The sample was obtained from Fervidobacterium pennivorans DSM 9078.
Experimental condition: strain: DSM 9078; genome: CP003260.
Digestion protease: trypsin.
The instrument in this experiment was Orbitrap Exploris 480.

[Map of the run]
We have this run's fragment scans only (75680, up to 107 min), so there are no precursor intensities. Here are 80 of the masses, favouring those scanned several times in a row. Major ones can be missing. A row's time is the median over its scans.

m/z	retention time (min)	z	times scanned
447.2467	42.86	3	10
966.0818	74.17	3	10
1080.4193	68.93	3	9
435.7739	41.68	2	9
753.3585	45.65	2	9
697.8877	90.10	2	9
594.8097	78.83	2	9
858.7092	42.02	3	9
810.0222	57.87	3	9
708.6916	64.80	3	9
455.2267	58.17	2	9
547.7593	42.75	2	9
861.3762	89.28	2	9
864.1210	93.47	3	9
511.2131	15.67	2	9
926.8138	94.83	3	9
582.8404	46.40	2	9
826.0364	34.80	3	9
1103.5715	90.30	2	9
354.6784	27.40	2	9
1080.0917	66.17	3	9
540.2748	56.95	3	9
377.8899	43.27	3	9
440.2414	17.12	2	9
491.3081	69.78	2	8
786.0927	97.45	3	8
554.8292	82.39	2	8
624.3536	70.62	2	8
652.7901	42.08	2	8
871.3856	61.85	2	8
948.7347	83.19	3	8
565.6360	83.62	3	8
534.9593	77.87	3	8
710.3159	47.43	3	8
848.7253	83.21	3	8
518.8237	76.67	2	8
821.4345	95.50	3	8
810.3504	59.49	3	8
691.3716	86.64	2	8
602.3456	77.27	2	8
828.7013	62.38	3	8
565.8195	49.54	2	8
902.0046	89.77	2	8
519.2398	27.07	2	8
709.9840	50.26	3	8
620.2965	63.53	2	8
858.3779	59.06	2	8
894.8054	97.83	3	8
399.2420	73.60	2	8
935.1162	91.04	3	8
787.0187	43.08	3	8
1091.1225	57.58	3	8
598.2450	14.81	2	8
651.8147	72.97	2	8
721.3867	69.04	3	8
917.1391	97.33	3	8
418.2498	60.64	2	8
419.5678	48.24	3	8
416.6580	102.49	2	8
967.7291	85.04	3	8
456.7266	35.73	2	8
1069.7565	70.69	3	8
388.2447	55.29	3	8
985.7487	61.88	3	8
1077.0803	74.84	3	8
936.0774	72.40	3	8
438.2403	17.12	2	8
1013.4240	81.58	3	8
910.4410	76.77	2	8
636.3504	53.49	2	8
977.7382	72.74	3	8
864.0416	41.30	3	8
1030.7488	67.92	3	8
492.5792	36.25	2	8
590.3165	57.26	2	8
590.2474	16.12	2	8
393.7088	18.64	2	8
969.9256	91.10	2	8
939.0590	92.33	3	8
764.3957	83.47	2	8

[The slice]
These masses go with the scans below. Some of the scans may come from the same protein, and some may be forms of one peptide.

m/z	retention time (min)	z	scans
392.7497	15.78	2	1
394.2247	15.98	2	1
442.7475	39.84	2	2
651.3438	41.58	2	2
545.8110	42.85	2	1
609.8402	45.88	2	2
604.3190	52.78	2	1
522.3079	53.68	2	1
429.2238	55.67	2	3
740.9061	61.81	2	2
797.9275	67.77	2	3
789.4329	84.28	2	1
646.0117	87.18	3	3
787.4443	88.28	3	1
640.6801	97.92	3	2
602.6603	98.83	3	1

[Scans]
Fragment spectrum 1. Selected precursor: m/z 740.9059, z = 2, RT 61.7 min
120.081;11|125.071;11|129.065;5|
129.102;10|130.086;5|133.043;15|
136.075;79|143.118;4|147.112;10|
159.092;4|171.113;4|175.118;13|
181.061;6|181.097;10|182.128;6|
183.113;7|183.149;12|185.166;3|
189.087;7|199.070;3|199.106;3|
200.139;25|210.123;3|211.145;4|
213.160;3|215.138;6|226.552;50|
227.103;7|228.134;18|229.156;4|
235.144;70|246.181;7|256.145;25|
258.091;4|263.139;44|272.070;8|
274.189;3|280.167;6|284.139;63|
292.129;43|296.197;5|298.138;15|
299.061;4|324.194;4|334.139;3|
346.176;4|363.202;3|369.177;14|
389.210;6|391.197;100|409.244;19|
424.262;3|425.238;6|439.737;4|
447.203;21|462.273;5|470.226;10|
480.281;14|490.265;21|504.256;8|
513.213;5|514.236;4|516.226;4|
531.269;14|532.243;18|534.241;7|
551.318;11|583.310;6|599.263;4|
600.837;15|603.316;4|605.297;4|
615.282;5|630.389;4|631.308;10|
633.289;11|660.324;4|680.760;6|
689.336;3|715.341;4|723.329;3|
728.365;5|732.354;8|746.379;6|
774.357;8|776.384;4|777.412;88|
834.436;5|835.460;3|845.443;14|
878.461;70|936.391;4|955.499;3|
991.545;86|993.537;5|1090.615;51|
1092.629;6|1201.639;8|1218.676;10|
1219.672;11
Match: VYQVITPEAAYVK (prob. 99%)
Assigned peaks:
y1+	147.112
y2+	246.181
y3+	409.244
y4+	480.281
y5+	551.318
y7+	777.412
y7++	389.210
y8+	878.461
y8++	439.737
y9+	991.545
y10+	1090.615
y11+	1218.676
b2+	263.139
b3+	391.197
b4+	490.265
y1-H2O+	129.102
y1-NH3+	130.086
y2-NH3+	229.156
y4-H2O+	462.273
y11-NH3+	1201.639
y11-H2O++	600.837
a2+	235.144
a3+	363.202
int TP-CO	171.113
int TP-H2O	181.097
int VI-CO	185.166
int TP	199.106
int QV-CO	200.139
int VI	213.160
int IT	215.138
int PE	227.103
int QV	228.134
int YQ	292.129
int PEA	298.138
int PEAA	369.177
int PEAAY	532.243
int PEAAYV	631.308
Y immonium	136.075
y11+ isotope	1219.672

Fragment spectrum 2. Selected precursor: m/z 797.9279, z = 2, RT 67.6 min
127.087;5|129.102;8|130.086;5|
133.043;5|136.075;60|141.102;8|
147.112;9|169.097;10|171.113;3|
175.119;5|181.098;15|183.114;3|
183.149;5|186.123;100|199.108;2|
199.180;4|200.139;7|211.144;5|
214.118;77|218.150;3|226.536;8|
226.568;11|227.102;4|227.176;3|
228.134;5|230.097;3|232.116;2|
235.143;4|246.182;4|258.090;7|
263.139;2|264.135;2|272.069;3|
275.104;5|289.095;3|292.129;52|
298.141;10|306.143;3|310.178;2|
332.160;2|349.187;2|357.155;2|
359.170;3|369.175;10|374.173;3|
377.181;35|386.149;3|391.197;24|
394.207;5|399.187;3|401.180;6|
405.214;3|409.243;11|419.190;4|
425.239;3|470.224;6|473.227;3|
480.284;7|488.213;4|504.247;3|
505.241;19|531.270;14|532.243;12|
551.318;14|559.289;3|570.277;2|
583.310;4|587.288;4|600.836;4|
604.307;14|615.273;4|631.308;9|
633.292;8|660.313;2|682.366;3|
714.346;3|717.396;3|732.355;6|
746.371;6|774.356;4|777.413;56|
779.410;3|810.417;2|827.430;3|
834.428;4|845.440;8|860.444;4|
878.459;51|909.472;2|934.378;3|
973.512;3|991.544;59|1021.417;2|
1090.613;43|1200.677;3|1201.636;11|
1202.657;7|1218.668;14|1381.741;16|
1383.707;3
Compared with scan 1, the neutral mass is about 114.04 Da heavier. The peaks in common include that scan's y3+, y4+, y5+, y7+, y8+, y9+, y10+ and y11+. Shifted by that mass: that scan's b2+ to 377.181 (b3+ here), b3+ to 505.241 (b4+ here), b4+ to 604.307 (b5+ here).
Match: NVYQVITPEAAYVK (prob. 99%)
Assigned peaks:
y1+	147.112
y2+	246.182
y3+	409.243
y4+	480.284
y5+	551.318
y7+	777.413
y8+	878.459
y9+	991.544
y10+	1090.613
y11+	1218.668
y12+	1381.741
b2+	214.118
b3+	377.181
b4+	505.241
b5+	604.307
b6+	717.396
y1-H2O+	129.102
y1-NH3+	130.086
y8-H2O+	860.444
y11-NH3+	1201.636
y11-H2O++	600.836
y12-H2O++	682.366
b3-H2O+	359.170
b4-NH3+	488.213
b5-NH3+	587.288
a2+	186.123
a3+	349.187
int TP-CO	171.113
int TP-H2O	181.098
int TP	199.108
int QV-CO	200.139
int PE	227.102
int QV	228.134
int VY-CO	235.143
int VY	263.139
int YQ-CO	264.135
int YQ	292.129
int PEA	298.141
int AAY	306.143
int PEAA	369.175
int VYQ	391.197
int TPEA	399.187
int AAYV	405.214
int PEAAY	532.243
int PEAAYV	631.308
Y immonium	136.075

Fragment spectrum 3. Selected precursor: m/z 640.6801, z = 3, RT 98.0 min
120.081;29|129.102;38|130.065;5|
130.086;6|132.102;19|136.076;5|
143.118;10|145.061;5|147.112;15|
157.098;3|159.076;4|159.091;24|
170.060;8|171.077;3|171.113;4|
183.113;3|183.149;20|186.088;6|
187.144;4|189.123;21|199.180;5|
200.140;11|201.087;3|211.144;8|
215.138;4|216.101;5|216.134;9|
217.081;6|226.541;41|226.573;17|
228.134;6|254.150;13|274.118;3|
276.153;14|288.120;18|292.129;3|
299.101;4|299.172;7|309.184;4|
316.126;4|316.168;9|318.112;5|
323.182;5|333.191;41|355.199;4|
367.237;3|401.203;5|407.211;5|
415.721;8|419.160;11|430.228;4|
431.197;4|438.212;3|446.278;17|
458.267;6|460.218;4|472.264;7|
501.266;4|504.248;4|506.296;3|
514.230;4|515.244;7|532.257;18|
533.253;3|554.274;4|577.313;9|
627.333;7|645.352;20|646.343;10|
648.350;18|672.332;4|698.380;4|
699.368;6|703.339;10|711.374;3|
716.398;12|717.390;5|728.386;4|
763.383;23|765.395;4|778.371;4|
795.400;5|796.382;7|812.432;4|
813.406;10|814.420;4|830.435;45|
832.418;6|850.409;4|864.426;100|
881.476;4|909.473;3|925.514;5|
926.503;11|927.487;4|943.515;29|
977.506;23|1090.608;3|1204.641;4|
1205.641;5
Match: SKTTNLANLITDAMLWK (prob. 99%)
Assigned peaks:
y1+	147.112
y2+	333.191
y3+	446.278
y4+	577.313
y5+	648.350
y6+	763.383
y7+	864.426
y8+	977.506
y9+	1090.608
y10+	1204.641
b2+	216.134
b6+	645.352
b6++	323.182
b7+	716.398
b8+	830.435
b8++	415.721
b9+	943.515
b9++	472.264
y1-H2O+	129.102
y1-NH3+	130.086
y2-NH3+	316.168
b3-H2O+	299.172
b4-NH3+	401.203
b5-NH3+	515.244
b7-H2O+	698.380
b7-NH3+	699.368
b8-H2O+	812.432
b8-NH3+	813.406
b8-NH3++	407.211
b9-H2O+	925.514
b9-NH3+	926.503
int AN	186.088
int IT-CO	187.144
int NL-CO	200.140
int IT	215.138
int TD	217.081
int NL	228.134
int TDA	288.120
int DAM	318.112
int TDAM	419.160
int TTNL	430.228
int DAML	431.197
W immonium	159.091
y10+ isotope	1205.641

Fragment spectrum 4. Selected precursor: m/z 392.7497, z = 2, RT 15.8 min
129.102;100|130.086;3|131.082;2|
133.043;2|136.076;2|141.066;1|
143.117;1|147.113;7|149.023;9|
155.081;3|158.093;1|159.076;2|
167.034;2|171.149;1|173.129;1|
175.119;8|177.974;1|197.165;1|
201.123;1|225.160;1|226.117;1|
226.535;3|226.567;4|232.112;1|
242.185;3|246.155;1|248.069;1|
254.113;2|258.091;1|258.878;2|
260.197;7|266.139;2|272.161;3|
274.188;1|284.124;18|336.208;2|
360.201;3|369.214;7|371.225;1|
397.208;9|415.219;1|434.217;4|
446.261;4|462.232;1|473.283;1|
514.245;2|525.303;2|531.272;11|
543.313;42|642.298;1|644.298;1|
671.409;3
Match: IKPGEIK (prob. 98%)
Assigned peaks:
y1+	147.113
y2+	260.197
y4+	446.261
y5+	543.313
y5++	272.161
y6+	671.409
y6++	336.208
b2+	242.185
b5+	525.303
y1-H2O+	129.102
y1-NH3+	130.086
y3-H2O+	371.225
b2-NH3+	225.160
int PGE	284.124
int PGEI	397.208

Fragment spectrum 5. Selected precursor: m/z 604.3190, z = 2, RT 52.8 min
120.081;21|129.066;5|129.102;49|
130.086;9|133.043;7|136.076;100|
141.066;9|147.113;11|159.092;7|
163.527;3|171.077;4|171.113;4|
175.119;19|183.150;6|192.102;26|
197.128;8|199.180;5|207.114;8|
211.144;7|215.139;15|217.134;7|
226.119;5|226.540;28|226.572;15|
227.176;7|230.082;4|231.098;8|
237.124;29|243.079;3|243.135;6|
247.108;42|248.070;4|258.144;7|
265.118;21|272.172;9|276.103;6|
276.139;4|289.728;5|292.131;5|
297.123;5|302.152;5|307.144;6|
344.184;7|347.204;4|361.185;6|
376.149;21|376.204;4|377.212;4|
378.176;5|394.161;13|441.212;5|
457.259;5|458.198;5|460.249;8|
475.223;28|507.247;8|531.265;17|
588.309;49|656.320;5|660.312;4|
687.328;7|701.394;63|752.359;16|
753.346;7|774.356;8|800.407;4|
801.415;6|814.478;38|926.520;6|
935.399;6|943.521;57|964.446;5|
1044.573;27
Match: YTEILLNGER (prob. 99%)
Assigned peaks:
y1+	175.119
y3+	361.185
y4+	475.223
y5+	588.309
y6+	701.394
y7+	814.478
y8+	943.521
y9+	1044.573
b2+	265.118
b3+	394.161
b4+	507.247
y4-NH3+	458.198
b2-H2O+	247.108
b3-H2O+	376.149
a2+	237.124
int IL-CO	199.180
int EI-CO	215.139
int IL	227.176
int TE	231.098
int EI	243.135
int TEI	344.184
Y immonium	136.076

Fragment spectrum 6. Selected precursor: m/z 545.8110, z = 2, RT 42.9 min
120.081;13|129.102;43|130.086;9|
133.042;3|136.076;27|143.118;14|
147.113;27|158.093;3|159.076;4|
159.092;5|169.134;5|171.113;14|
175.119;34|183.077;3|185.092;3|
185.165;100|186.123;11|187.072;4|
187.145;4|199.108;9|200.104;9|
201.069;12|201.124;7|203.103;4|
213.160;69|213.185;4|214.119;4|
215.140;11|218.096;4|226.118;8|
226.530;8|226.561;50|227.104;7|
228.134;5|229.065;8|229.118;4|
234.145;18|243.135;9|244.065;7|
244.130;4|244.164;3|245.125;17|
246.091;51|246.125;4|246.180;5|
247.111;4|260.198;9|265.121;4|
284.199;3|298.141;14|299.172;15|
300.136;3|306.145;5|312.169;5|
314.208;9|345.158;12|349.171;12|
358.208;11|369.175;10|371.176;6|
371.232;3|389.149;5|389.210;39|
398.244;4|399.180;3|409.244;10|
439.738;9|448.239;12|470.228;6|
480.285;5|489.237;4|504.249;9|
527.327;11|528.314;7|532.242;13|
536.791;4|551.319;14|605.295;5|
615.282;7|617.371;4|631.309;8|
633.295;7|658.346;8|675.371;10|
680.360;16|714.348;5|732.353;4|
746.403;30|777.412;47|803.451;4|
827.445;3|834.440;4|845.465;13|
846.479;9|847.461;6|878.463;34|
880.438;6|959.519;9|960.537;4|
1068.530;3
Against scan 1, the neutral mass is about 390.19 Da lighter. Shared peaks include that scan's y2+, y3+, y4+, y5+, y7+, y7++, y8+ and y8++.
Match: VITPEAAYVK (prob. 99%)
Assigned peaks:
y1+	147.113
y2+	246.180
y3+	409.244
y4+	480.285
y5+	551.319
y6+	680.360
y7+	777.412
y7++	389.210
y8+	878.463
y8++	439.738
b2+	213.160
b3+	314.208
y1-H2O+	129.102
y1-NH3+	130.086
a2+	185.165
int PEA	298.141
int AAY	306.145
int PEAA	369.175
int PEAAY	532.242
int PEAAYV	631.309
Y immonium	136.076

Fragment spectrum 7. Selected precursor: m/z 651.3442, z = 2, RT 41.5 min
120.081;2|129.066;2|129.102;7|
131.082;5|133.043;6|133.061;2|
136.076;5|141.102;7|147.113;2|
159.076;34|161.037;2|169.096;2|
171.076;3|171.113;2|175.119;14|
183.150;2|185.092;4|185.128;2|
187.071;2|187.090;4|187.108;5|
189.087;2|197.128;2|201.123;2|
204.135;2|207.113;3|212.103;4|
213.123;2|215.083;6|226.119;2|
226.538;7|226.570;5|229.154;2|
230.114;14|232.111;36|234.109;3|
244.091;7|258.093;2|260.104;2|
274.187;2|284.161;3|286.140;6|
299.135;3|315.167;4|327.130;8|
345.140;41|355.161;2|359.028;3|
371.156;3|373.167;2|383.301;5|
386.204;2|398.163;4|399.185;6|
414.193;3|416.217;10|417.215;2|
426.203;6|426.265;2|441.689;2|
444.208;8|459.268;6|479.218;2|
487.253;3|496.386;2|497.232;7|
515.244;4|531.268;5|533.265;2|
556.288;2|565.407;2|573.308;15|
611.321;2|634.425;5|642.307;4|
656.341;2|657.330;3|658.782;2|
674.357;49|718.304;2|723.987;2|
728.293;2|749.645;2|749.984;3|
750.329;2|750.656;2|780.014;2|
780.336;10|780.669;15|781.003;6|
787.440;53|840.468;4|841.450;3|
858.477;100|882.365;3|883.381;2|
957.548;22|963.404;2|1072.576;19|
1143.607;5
Match: TGADVALTNGGGIR (prob. 99%)
Assigned peaks:
y1+	175.119
y5+	459.268
y6+	573.308
y7+	674.357
y8+	787.440
y9+	858.477
y10+	957.548
y11+	1072.576
y12+	1143.607
b2+	159.076
b3+	230.114
b4+	345.140
b5+	444.208
b6+	515.244
y6-NH3+	556.288
y7-H2O+	656.341
y7-NH3+	657.330
y9-H2O+	840.468
y9-NH3+	841.450
b3-H2O+	212.103
b4-H2O+	327.130
b6-H2O+	497.232
a2+	131.082
a6+	487.253
int GA	129.066
int VA	171.113
int AL	185.128
int AD	187.071
int GAD	244.091
int ADV	286.140
int LTNG	386.204

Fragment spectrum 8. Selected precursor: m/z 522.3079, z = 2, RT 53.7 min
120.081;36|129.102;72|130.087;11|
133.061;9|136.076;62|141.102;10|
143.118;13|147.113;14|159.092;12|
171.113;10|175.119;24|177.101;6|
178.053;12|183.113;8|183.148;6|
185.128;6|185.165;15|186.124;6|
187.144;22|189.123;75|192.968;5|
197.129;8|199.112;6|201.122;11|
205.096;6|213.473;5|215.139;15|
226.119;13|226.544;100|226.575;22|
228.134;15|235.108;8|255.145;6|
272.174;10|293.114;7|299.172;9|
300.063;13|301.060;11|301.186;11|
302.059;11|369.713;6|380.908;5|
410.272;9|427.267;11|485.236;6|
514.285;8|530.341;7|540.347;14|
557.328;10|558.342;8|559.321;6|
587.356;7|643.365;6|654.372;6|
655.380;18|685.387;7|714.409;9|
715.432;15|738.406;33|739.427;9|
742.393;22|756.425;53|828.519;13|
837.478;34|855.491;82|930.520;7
Match: LGGAKLDTVIG (prob. 99%)
Assigned peaks:
y2+	189.123
y10+	930.520
b2+	171.113
b3+	228.134
b4+	299.172
b5+	427.267
b6+	540.347
b7+	655.380
b8+	756.425
b9+	855.491
b8-H2O+	738.406
b8-H2O++	369.713
b9-H2O+	837.478
a2+	143.118

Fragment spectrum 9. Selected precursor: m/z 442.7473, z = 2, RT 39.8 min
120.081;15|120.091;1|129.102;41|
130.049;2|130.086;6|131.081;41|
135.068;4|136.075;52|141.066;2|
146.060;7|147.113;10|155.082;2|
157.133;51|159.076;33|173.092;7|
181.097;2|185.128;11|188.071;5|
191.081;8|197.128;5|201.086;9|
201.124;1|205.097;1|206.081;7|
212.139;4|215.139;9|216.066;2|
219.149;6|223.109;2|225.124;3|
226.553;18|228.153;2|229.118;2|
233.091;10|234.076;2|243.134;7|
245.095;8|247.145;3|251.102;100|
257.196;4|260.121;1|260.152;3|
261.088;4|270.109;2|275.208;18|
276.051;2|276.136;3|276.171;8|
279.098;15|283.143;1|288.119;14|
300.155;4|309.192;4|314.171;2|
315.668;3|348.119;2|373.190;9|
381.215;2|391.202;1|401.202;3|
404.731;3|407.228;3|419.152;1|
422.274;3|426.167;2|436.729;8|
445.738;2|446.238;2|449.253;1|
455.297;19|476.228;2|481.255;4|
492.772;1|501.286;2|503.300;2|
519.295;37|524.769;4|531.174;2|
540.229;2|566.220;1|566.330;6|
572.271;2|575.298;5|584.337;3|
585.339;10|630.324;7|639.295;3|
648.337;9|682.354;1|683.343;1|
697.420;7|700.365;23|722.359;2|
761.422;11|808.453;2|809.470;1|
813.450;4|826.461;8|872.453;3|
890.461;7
Match: ALDYFKK (prob. 90%)
Assigned peaks:
y1+	147.113
y2+	275.208
y3+	422.274
y4+	585.339
y5+	700.365
y6+	813.450
y6++	407.228
b2+	185.128
b3+	300.155
y1-H2O+	129.102
y1-NH3+	130.086
y2-H2O+	257.196
y5-H2O+	682.354
y5-NH3+	683.343
a2+	157.133
int DYF	426.167
F immonium	120.081
Y immonium	136.075

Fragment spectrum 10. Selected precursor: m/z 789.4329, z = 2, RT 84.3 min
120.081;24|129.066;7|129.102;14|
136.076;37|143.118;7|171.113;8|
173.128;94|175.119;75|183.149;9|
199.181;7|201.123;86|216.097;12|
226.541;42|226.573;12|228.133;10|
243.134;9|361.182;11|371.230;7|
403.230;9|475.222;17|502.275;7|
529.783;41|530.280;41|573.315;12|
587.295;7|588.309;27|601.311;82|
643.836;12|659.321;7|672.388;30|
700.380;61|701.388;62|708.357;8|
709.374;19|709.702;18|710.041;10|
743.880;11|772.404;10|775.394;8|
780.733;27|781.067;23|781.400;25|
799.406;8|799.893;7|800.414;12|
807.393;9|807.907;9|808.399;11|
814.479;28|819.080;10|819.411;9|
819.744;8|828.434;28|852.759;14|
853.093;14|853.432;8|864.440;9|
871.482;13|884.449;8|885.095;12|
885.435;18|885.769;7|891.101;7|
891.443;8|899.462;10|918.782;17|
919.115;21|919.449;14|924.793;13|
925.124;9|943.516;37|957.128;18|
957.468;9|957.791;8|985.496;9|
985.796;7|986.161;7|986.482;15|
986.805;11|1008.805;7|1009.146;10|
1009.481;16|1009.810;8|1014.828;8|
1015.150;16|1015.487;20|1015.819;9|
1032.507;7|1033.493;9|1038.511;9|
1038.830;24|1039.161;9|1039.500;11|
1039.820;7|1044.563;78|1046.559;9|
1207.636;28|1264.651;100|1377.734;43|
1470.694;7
Compared with scan 5, this peptide measures about 370.23 Da heavier. Shared peaks include scan 5's y1+, y3+, y4+, y5+, y6+, y7+, y8+ and y9+.
Match: TVIGYTEILLNGER (prob. 99%)
Assigned peaks:
y1+	175.119
y3+	361.182
y4+	475.222
y5+	588.309
y6+	701.388
y7+	814.479
y8+	943.516
y9+	1044.563
y10+	1207.636
y11+	1264.651
y12+	1377.734
b2+	201.123
b4+	371.230
a2+	173.128
Y immonium	136.076

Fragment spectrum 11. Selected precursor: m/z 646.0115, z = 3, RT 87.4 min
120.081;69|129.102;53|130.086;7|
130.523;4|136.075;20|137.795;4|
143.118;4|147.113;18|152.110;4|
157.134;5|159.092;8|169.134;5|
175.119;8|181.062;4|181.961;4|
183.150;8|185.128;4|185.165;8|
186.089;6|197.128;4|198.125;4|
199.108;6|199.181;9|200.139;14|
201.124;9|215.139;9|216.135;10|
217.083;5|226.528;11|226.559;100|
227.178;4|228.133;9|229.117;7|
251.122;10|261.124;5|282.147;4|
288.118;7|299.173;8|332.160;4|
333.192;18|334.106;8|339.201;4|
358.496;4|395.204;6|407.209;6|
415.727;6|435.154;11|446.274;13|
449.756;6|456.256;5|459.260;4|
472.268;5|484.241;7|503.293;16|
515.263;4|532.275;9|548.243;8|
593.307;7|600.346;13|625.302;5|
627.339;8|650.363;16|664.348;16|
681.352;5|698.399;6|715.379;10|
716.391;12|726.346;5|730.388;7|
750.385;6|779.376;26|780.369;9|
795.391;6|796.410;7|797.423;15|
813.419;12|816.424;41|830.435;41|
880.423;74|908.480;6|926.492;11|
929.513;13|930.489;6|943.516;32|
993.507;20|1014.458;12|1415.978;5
Relative to scan 3, the neutral mass is about 15.99 Da heavier. The peaks in common include that scan's b7+, b8+, b8++, b9+, b9++, y1+, y2+ and y3+. Moved by the same mass: scan 3's y4+ to 593.307, y5+ to 664.348, y6+ to 779.376, y7+ to 880.423, y8+ to 993.507.
Match: SKTTNLANLITDAM(+15.99)LWK (prob. 99%)
Assigned peaks:
y1+	147.113
y2+	333.192
y3+	446.274
y4+	593.307
y5+	664.348
y6+	779.376
y7+	880.423
y8+	993.507
b2+	216.135
b3++	159.092
b5+	532.275
b7+	716.391
b8+	830.435
b8++	415.727
b9+	943.516
b9++	472.268
y1-H2O+	129.102
y1-NH3+	130.086
y5-CH4SO+	600.346
y6-CH4SO+	715.379
y7-CH4SO+	816.424
y8-CH4SO+	929.513
b2-H2O+	198.125
b2-NH3+	199.108
b3-H2O+	299.173
b6-H2O+	627.339
b8-NH3+	813.419
b8-NH3++	407.209
b9-NH3+	926.492
int TDA	288.118
int DAM(+15.99)	334.106
int TDAM(+15.99)	435.154

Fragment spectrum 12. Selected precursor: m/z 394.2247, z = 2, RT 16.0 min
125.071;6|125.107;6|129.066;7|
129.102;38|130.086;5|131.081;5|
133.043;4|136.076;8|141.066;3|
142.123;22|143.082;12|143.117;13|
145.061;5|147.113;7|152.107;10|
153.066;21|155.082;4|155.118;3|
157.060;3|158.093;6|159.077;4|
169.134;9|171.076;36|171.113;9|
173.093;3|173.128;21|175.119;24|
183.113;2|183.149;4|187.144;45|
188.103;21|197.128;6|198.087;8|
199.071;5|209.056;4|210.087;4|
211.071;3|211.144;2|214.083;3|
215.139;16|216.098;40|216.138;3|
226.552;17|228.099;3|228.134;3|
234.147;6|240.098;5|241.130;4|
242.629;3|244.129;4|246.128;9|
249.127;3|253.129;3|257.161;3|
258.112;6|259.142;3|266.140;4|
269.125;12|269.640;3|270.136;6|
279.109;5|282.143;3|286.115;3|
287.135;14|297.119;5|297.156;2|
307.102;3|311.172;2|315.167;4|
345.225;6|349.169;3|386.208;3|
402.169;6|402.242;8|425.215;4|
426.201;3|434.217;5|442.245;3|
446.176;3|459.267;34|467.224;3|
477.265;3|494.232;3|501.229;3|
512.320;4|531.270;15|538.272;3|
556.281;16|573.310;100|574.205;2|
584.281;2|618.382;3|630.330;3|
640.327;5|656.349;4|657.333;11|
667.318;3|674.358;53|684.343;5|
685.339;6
Against scan 7, this peptide measures about 514.24 Da lighter. Recurring here: scan 7's y1+, y5+, y6+ and y7+.
Match: LTNGGGIR (prob. 99%)
Assigned peaks:
y1+	175.119
y3+	345.225
y4+	402.242
y5+	459.267
y6+	573.310
y7+	674.358
b2+	215.139
y1-NH3+	158.093
y5-NH3+	442.245
y6-NH3+	556.281
y7-H2O+	656.349
y7-NH3+	657.333
b2-H2O+	197.128
b3-H2O+	311.172
b5-H2O+	425.215
b5-NH3+	426.201
a2+	187.144
int GGI	228.134
int NGGG	286.115

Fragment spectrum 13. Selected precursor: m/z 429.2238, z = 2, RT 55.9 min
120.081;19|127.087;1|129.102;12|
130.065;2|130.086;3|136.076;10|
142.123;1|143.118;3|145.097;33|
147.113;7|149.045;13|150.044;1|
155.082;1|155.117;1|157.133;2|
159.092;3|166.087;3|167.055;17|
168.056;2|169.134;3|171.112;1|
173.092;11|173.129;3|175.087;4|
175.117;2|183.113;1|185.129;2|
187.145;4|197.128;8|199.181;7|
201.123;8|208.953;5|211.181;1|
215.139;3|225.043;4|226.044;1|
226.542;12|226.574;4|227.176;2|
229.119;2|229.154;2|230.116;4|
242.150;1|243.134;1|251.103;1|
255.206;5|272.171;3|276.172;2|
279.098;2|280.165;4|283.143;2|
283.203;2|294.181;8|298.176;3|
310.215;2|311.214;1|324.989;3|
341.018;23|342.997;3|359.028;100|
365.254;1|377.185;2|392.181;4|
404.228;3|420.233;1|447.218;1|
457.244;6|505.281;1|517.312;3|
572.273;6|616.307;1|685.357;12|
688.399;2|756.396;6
Match: TALDYFK (prob. 99%)
Assigned peaks:
y1+	147.113
y2+	294.181
y3+	457.244
y4+	572.273
y5+	685.357
y6+	756.396
b2+	173.092
y1-H2O+	129.102
y1-NH3+	130.086
y2-H2O+	276.172
b2-H2O+	155.082
a2+	145.097
int LDY	392.181
F immonium	120.081
Y immonium	136.076

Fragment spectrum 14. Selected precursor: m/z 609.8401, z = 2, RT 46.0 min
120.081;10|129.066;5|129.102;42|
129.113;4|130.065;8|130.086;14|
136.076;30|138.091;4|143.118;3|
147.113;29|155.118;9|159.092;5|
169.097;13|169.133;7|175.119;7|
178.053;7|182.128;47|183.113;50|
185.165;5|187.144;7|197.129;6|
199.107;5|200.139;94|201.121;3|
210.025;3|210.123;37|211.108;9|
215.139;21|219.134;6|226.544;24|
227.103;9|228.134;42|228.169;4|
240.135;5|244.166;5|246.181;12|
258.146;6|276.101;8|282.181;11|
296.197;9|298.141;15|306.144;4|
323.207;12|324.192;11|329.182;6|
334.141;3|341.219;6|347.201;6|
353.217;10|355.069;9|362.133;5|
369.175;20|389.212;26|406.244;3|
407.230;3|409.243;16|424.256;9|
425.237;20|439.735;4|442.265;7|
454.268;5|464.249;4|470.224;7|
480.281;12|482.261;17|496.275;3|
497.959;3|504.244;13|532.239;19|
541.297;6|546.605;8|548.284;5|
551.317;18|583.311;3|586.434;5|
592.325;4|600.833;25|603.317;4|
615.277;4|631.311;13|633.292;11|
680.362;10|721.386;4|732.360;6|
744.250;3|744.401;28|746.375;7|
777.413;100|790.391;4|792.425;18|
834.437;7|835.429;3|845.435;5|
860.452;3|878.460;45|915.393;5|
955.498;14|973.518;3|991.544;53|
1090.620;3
Against scan 6, the neutral mass is about 128.06 Da heavier. Recurring here: that scan's y3+, y4+, y5+, y6+, y7+, y7++, y8+ and y8++. Shifted by that mass: that scan's b2+ to 341.219 (b3+ here), b3+ to 442.265 (b4+ here).
Match: QVITPEAAYVK (prob. 99%)
Assigned peaks:
y1+	147.113
y2+	246.181
y3+	409.243
y4+	480.281
y5+	551.317
y6+	680.362
y7+	777.413
y7++	389.212
y8+	878.460
y8++	439.735
y9+	991.544
y9++	496.275
y10+	1090.620
b2+	228.134
b3+	341.219
b4+	442.265
y1-H2O+	129.102
y1-NH3+	130.086
y2-H2O+	228.169
y8-H2O+	860.452
b2-H2O+	210.123
b2-NH3+	211.108
b3-H2O+	323.207
b3-NH3+	324.192
b4-H2O+	424.256
b4-NH3+	425.237
b7-H2O+	721.386
b8-H2O+	792.425
a2+	200.139
prec-H2O++	600.833
int IT-CO	187.144
int IT-H2O	197.129
int TP	199.107
int IT	215.139
int PE	227.103
int PEA	298.141
int AAY	306.144
int PEAA	369.175
int PEAAY	532.239
int PEAAYV	631.311
Y immonium	136.076

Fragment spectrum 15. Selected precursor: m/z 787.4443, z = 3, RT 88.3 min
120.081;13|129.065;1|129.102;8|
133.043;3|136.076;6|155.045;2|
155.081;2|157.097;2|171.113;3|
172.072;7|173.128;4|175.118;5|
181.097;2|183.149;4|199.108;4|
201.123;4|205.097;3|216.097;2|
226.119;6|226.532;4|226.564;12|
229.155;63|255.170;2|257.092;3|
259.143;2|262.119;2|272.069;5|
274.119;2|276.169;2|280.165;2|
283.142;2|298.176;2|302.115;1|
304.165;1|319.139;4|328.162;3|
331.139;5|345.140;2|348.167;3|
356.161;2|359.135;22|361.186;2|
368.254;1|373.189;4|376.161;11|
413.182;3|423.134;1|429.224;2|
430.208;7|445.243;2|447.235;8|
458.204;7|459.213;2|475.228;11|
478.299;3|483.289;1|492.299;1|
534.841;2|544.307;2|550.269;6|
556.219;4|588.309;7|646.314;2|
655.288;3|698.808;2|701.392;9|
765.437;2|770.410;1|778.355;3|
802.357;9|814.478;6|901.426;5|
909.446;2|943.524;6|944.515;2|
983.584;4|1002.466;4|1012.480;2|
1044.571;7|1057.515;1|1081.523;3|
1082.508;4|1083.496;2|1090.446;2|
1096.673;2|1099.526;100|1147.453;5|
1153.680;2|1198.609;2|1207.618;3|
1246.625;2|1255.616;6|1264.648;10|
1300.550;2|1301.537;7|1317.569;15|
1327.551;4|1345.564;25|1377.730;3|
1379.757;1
Compared with scan 10, this peptide measures about 782.46 Da heavier. Shared peaks include scan 10's y5+, y6+, y7+, y8+, y9+, y10+, y11+ and y12+. Moved by the same mass: that scan's b2+ to 983.584 (b10+ here), b4+ to 1153.680 (b12+ here).
Match: KLGGAKLDTVIGYTEILLNGER (prob. 99%)
Assigned peaks:
y1+	175.118
y2+	304.165
y3+	361.186
y3++	181.097
y4+	475.228
y5+	588.309
y6+	701.392
y7+	814.478
y8+	943.524
y9+	1044.571
y10+	1207.618
y11+	1264.648
y12+	1377.730
b10+	983.584
b10++	492.299
b11+	1096.673
b12+	1153.680
y4-NH3+	458.204
y11-H2O+	1246.625
b10-H2O++	483.289
Y immonium	136.076
Looks chimeric with: GNFGVPTVFVSM(+15.99)M(+15.99)R/2 at m/z 787.38, with b2+ 172.072, b3+ 319.139, b4+ 376.161, y4+ 556.219, y5+ 655.288, y6+ 802.357, y7+ 901.426, y9+ 1099.526, y11+ 1255.616

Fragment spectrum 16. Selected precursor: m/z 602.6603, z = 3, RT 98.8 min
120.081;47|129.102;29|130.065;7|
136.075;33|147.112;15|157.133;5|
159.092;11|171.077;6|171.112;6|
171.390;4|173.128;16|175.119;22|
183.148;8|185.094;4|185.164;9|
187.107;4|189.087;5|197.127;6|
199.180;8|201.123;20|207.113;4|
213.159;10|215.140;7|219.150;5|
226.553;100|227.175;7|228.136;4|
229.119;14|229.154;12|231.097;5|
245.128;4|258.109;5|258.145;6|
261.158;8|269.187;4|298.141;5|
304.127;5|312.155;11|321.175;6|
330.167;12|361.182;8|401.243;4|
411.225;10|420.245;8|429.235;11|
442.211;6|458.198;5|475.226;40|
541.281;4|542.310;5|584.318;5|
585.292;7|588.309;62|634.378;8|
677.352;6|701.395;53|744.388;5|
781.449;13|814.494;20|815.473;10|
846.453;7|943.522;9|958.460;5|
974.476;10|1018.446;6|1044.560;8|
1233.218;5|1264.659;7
Compared with scan 10, this peptide measures about 228.11 Da heavier. Shared peaks include scan 10's y1+, y3+, y4+, y5+, y6+, y8+, y9+ and y11+. Shifted by that mass: that scan's b2+ to 429.235 (b4+ here).
Match: LDTVIGYTEILLNGER (prob. 99%)
Assigned peaks:
y1+	175.119
y3+	361.182
y4+	475.226
y5+	588.309
y6+	701.395
y8+	943.522
y9+	1044.560
y11+	1264.659
b2+	229.119
b3+	330.167
b4+	429.235
y4-NH3+	458.198
b3-H2O+	312.155
b4-H2O+	411.225
b7-H2O+	744.388
b9-H2O+	974.476
a2+	201.123
a4+	401.243
int IG	171.112
int VI-CO	185.164
int IL-CO	199.180
int VI	213.159
int IL	227.175
int LN	228.136
int TE	231.097
Y immonium	136.075

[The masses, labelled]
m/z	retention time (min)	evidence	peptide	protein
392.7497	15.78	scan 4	IKPGEIK	5'-nucleotidase/2',3'-cyclic phosphodiesterase-like hydrolase (H9UBY3)
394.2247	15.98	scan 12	LTNGGGIR	5'-nucleotidase/2',3'-cyclic phosphodiesterase-like hydrolase (H9UBY3)
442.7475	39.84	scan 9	ALDYFKK	5'-nucleotidase/2',3'-cyclic phosphodiesterase-like hydrolase (H9UBY3)
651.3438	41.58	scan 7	TGADVALTNGGGIR	5'-nucleotidase/2',3'-cyclic phosphodiesterase-like hydrolase (H9UBY3)
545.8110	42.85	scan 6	VITPEAAYVK	5'-nucleotidase/2',3'-cyclic phosphodiesterase-like hydrolase (H9UBY3)
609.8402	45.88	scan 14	QVITPEAAYVK	5'-nucleotidase/2',3'-cyclic phosphodiesterase-like hydrolase (H9UBY3)
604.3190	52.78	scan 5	YTEILLNGER	5'-nucleotidase/2',3'-cyclic phosphodiesterase-like hydrolase (H9UBY3)
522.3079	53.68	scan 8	LGGAKLDTVIG	5'-nucleotidase/2',3'-cyclic phosphodiesterase-like hydrolase (H9UBY3)
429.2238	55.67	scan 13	TALDYFK	5'-nucleotidase/2',3'-cyclic phosphodiesterase-like hydrolase (H9UBY3)
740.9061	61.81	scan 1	VYQVITPEAAYVK	5'-nucleotidase/2',3'-cyclic phosphodiesterase-like hydrolase (H9UBY3)
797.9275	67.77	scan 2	NVYQVITPEAAYVK	5'-nucleotidase/2',3'-cyclic phosphodiesterase-like hydrolase (H9UBY3)
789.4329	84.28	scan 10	TVIGYTEILLNGER	5'-nucleotidase/2',3'-cyclic phosphodiesterase-like hydrolase (H9UBY3)
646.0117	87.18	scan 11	SKTTNLANLITDAM(+15.99)LWK	5'-nucleotidase/2',3'-cyclic phosphodiesterase-like hydrolase (H9UBY3)
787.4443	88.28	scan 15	KLGGAKLDTVIGYTEILLNGER	5'-nucleotidase/2',3'-cyclic phosphodiesterase-like hydrolase (H9UBY3)
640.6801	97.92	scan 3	SKTTNLANLITDAMLWK	5'-nucleotidase/2',3'-cyclic phosphodiesterase-like hydrolase (H9UBY3)
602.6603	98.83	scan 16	LDTVIGYTEILLNGER	5'-nucleotidase/2',3'-cyclic phosphodiesterase-like hydrolase (H9UBY3)

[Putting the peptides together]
- Scans 1, 2, 3, 4, 5, 6, 7, 8, 9, 10, 11, 12, 13, 14, 15 and 16: 15 peptides of 5'-nucleotidase/2',3'-cyclic phosphodiesterase-like hydrolase (Ferpe_0915, H9UBY3). These scans cover residues 292-334, 339-369 and 372-378 of its 508 residues.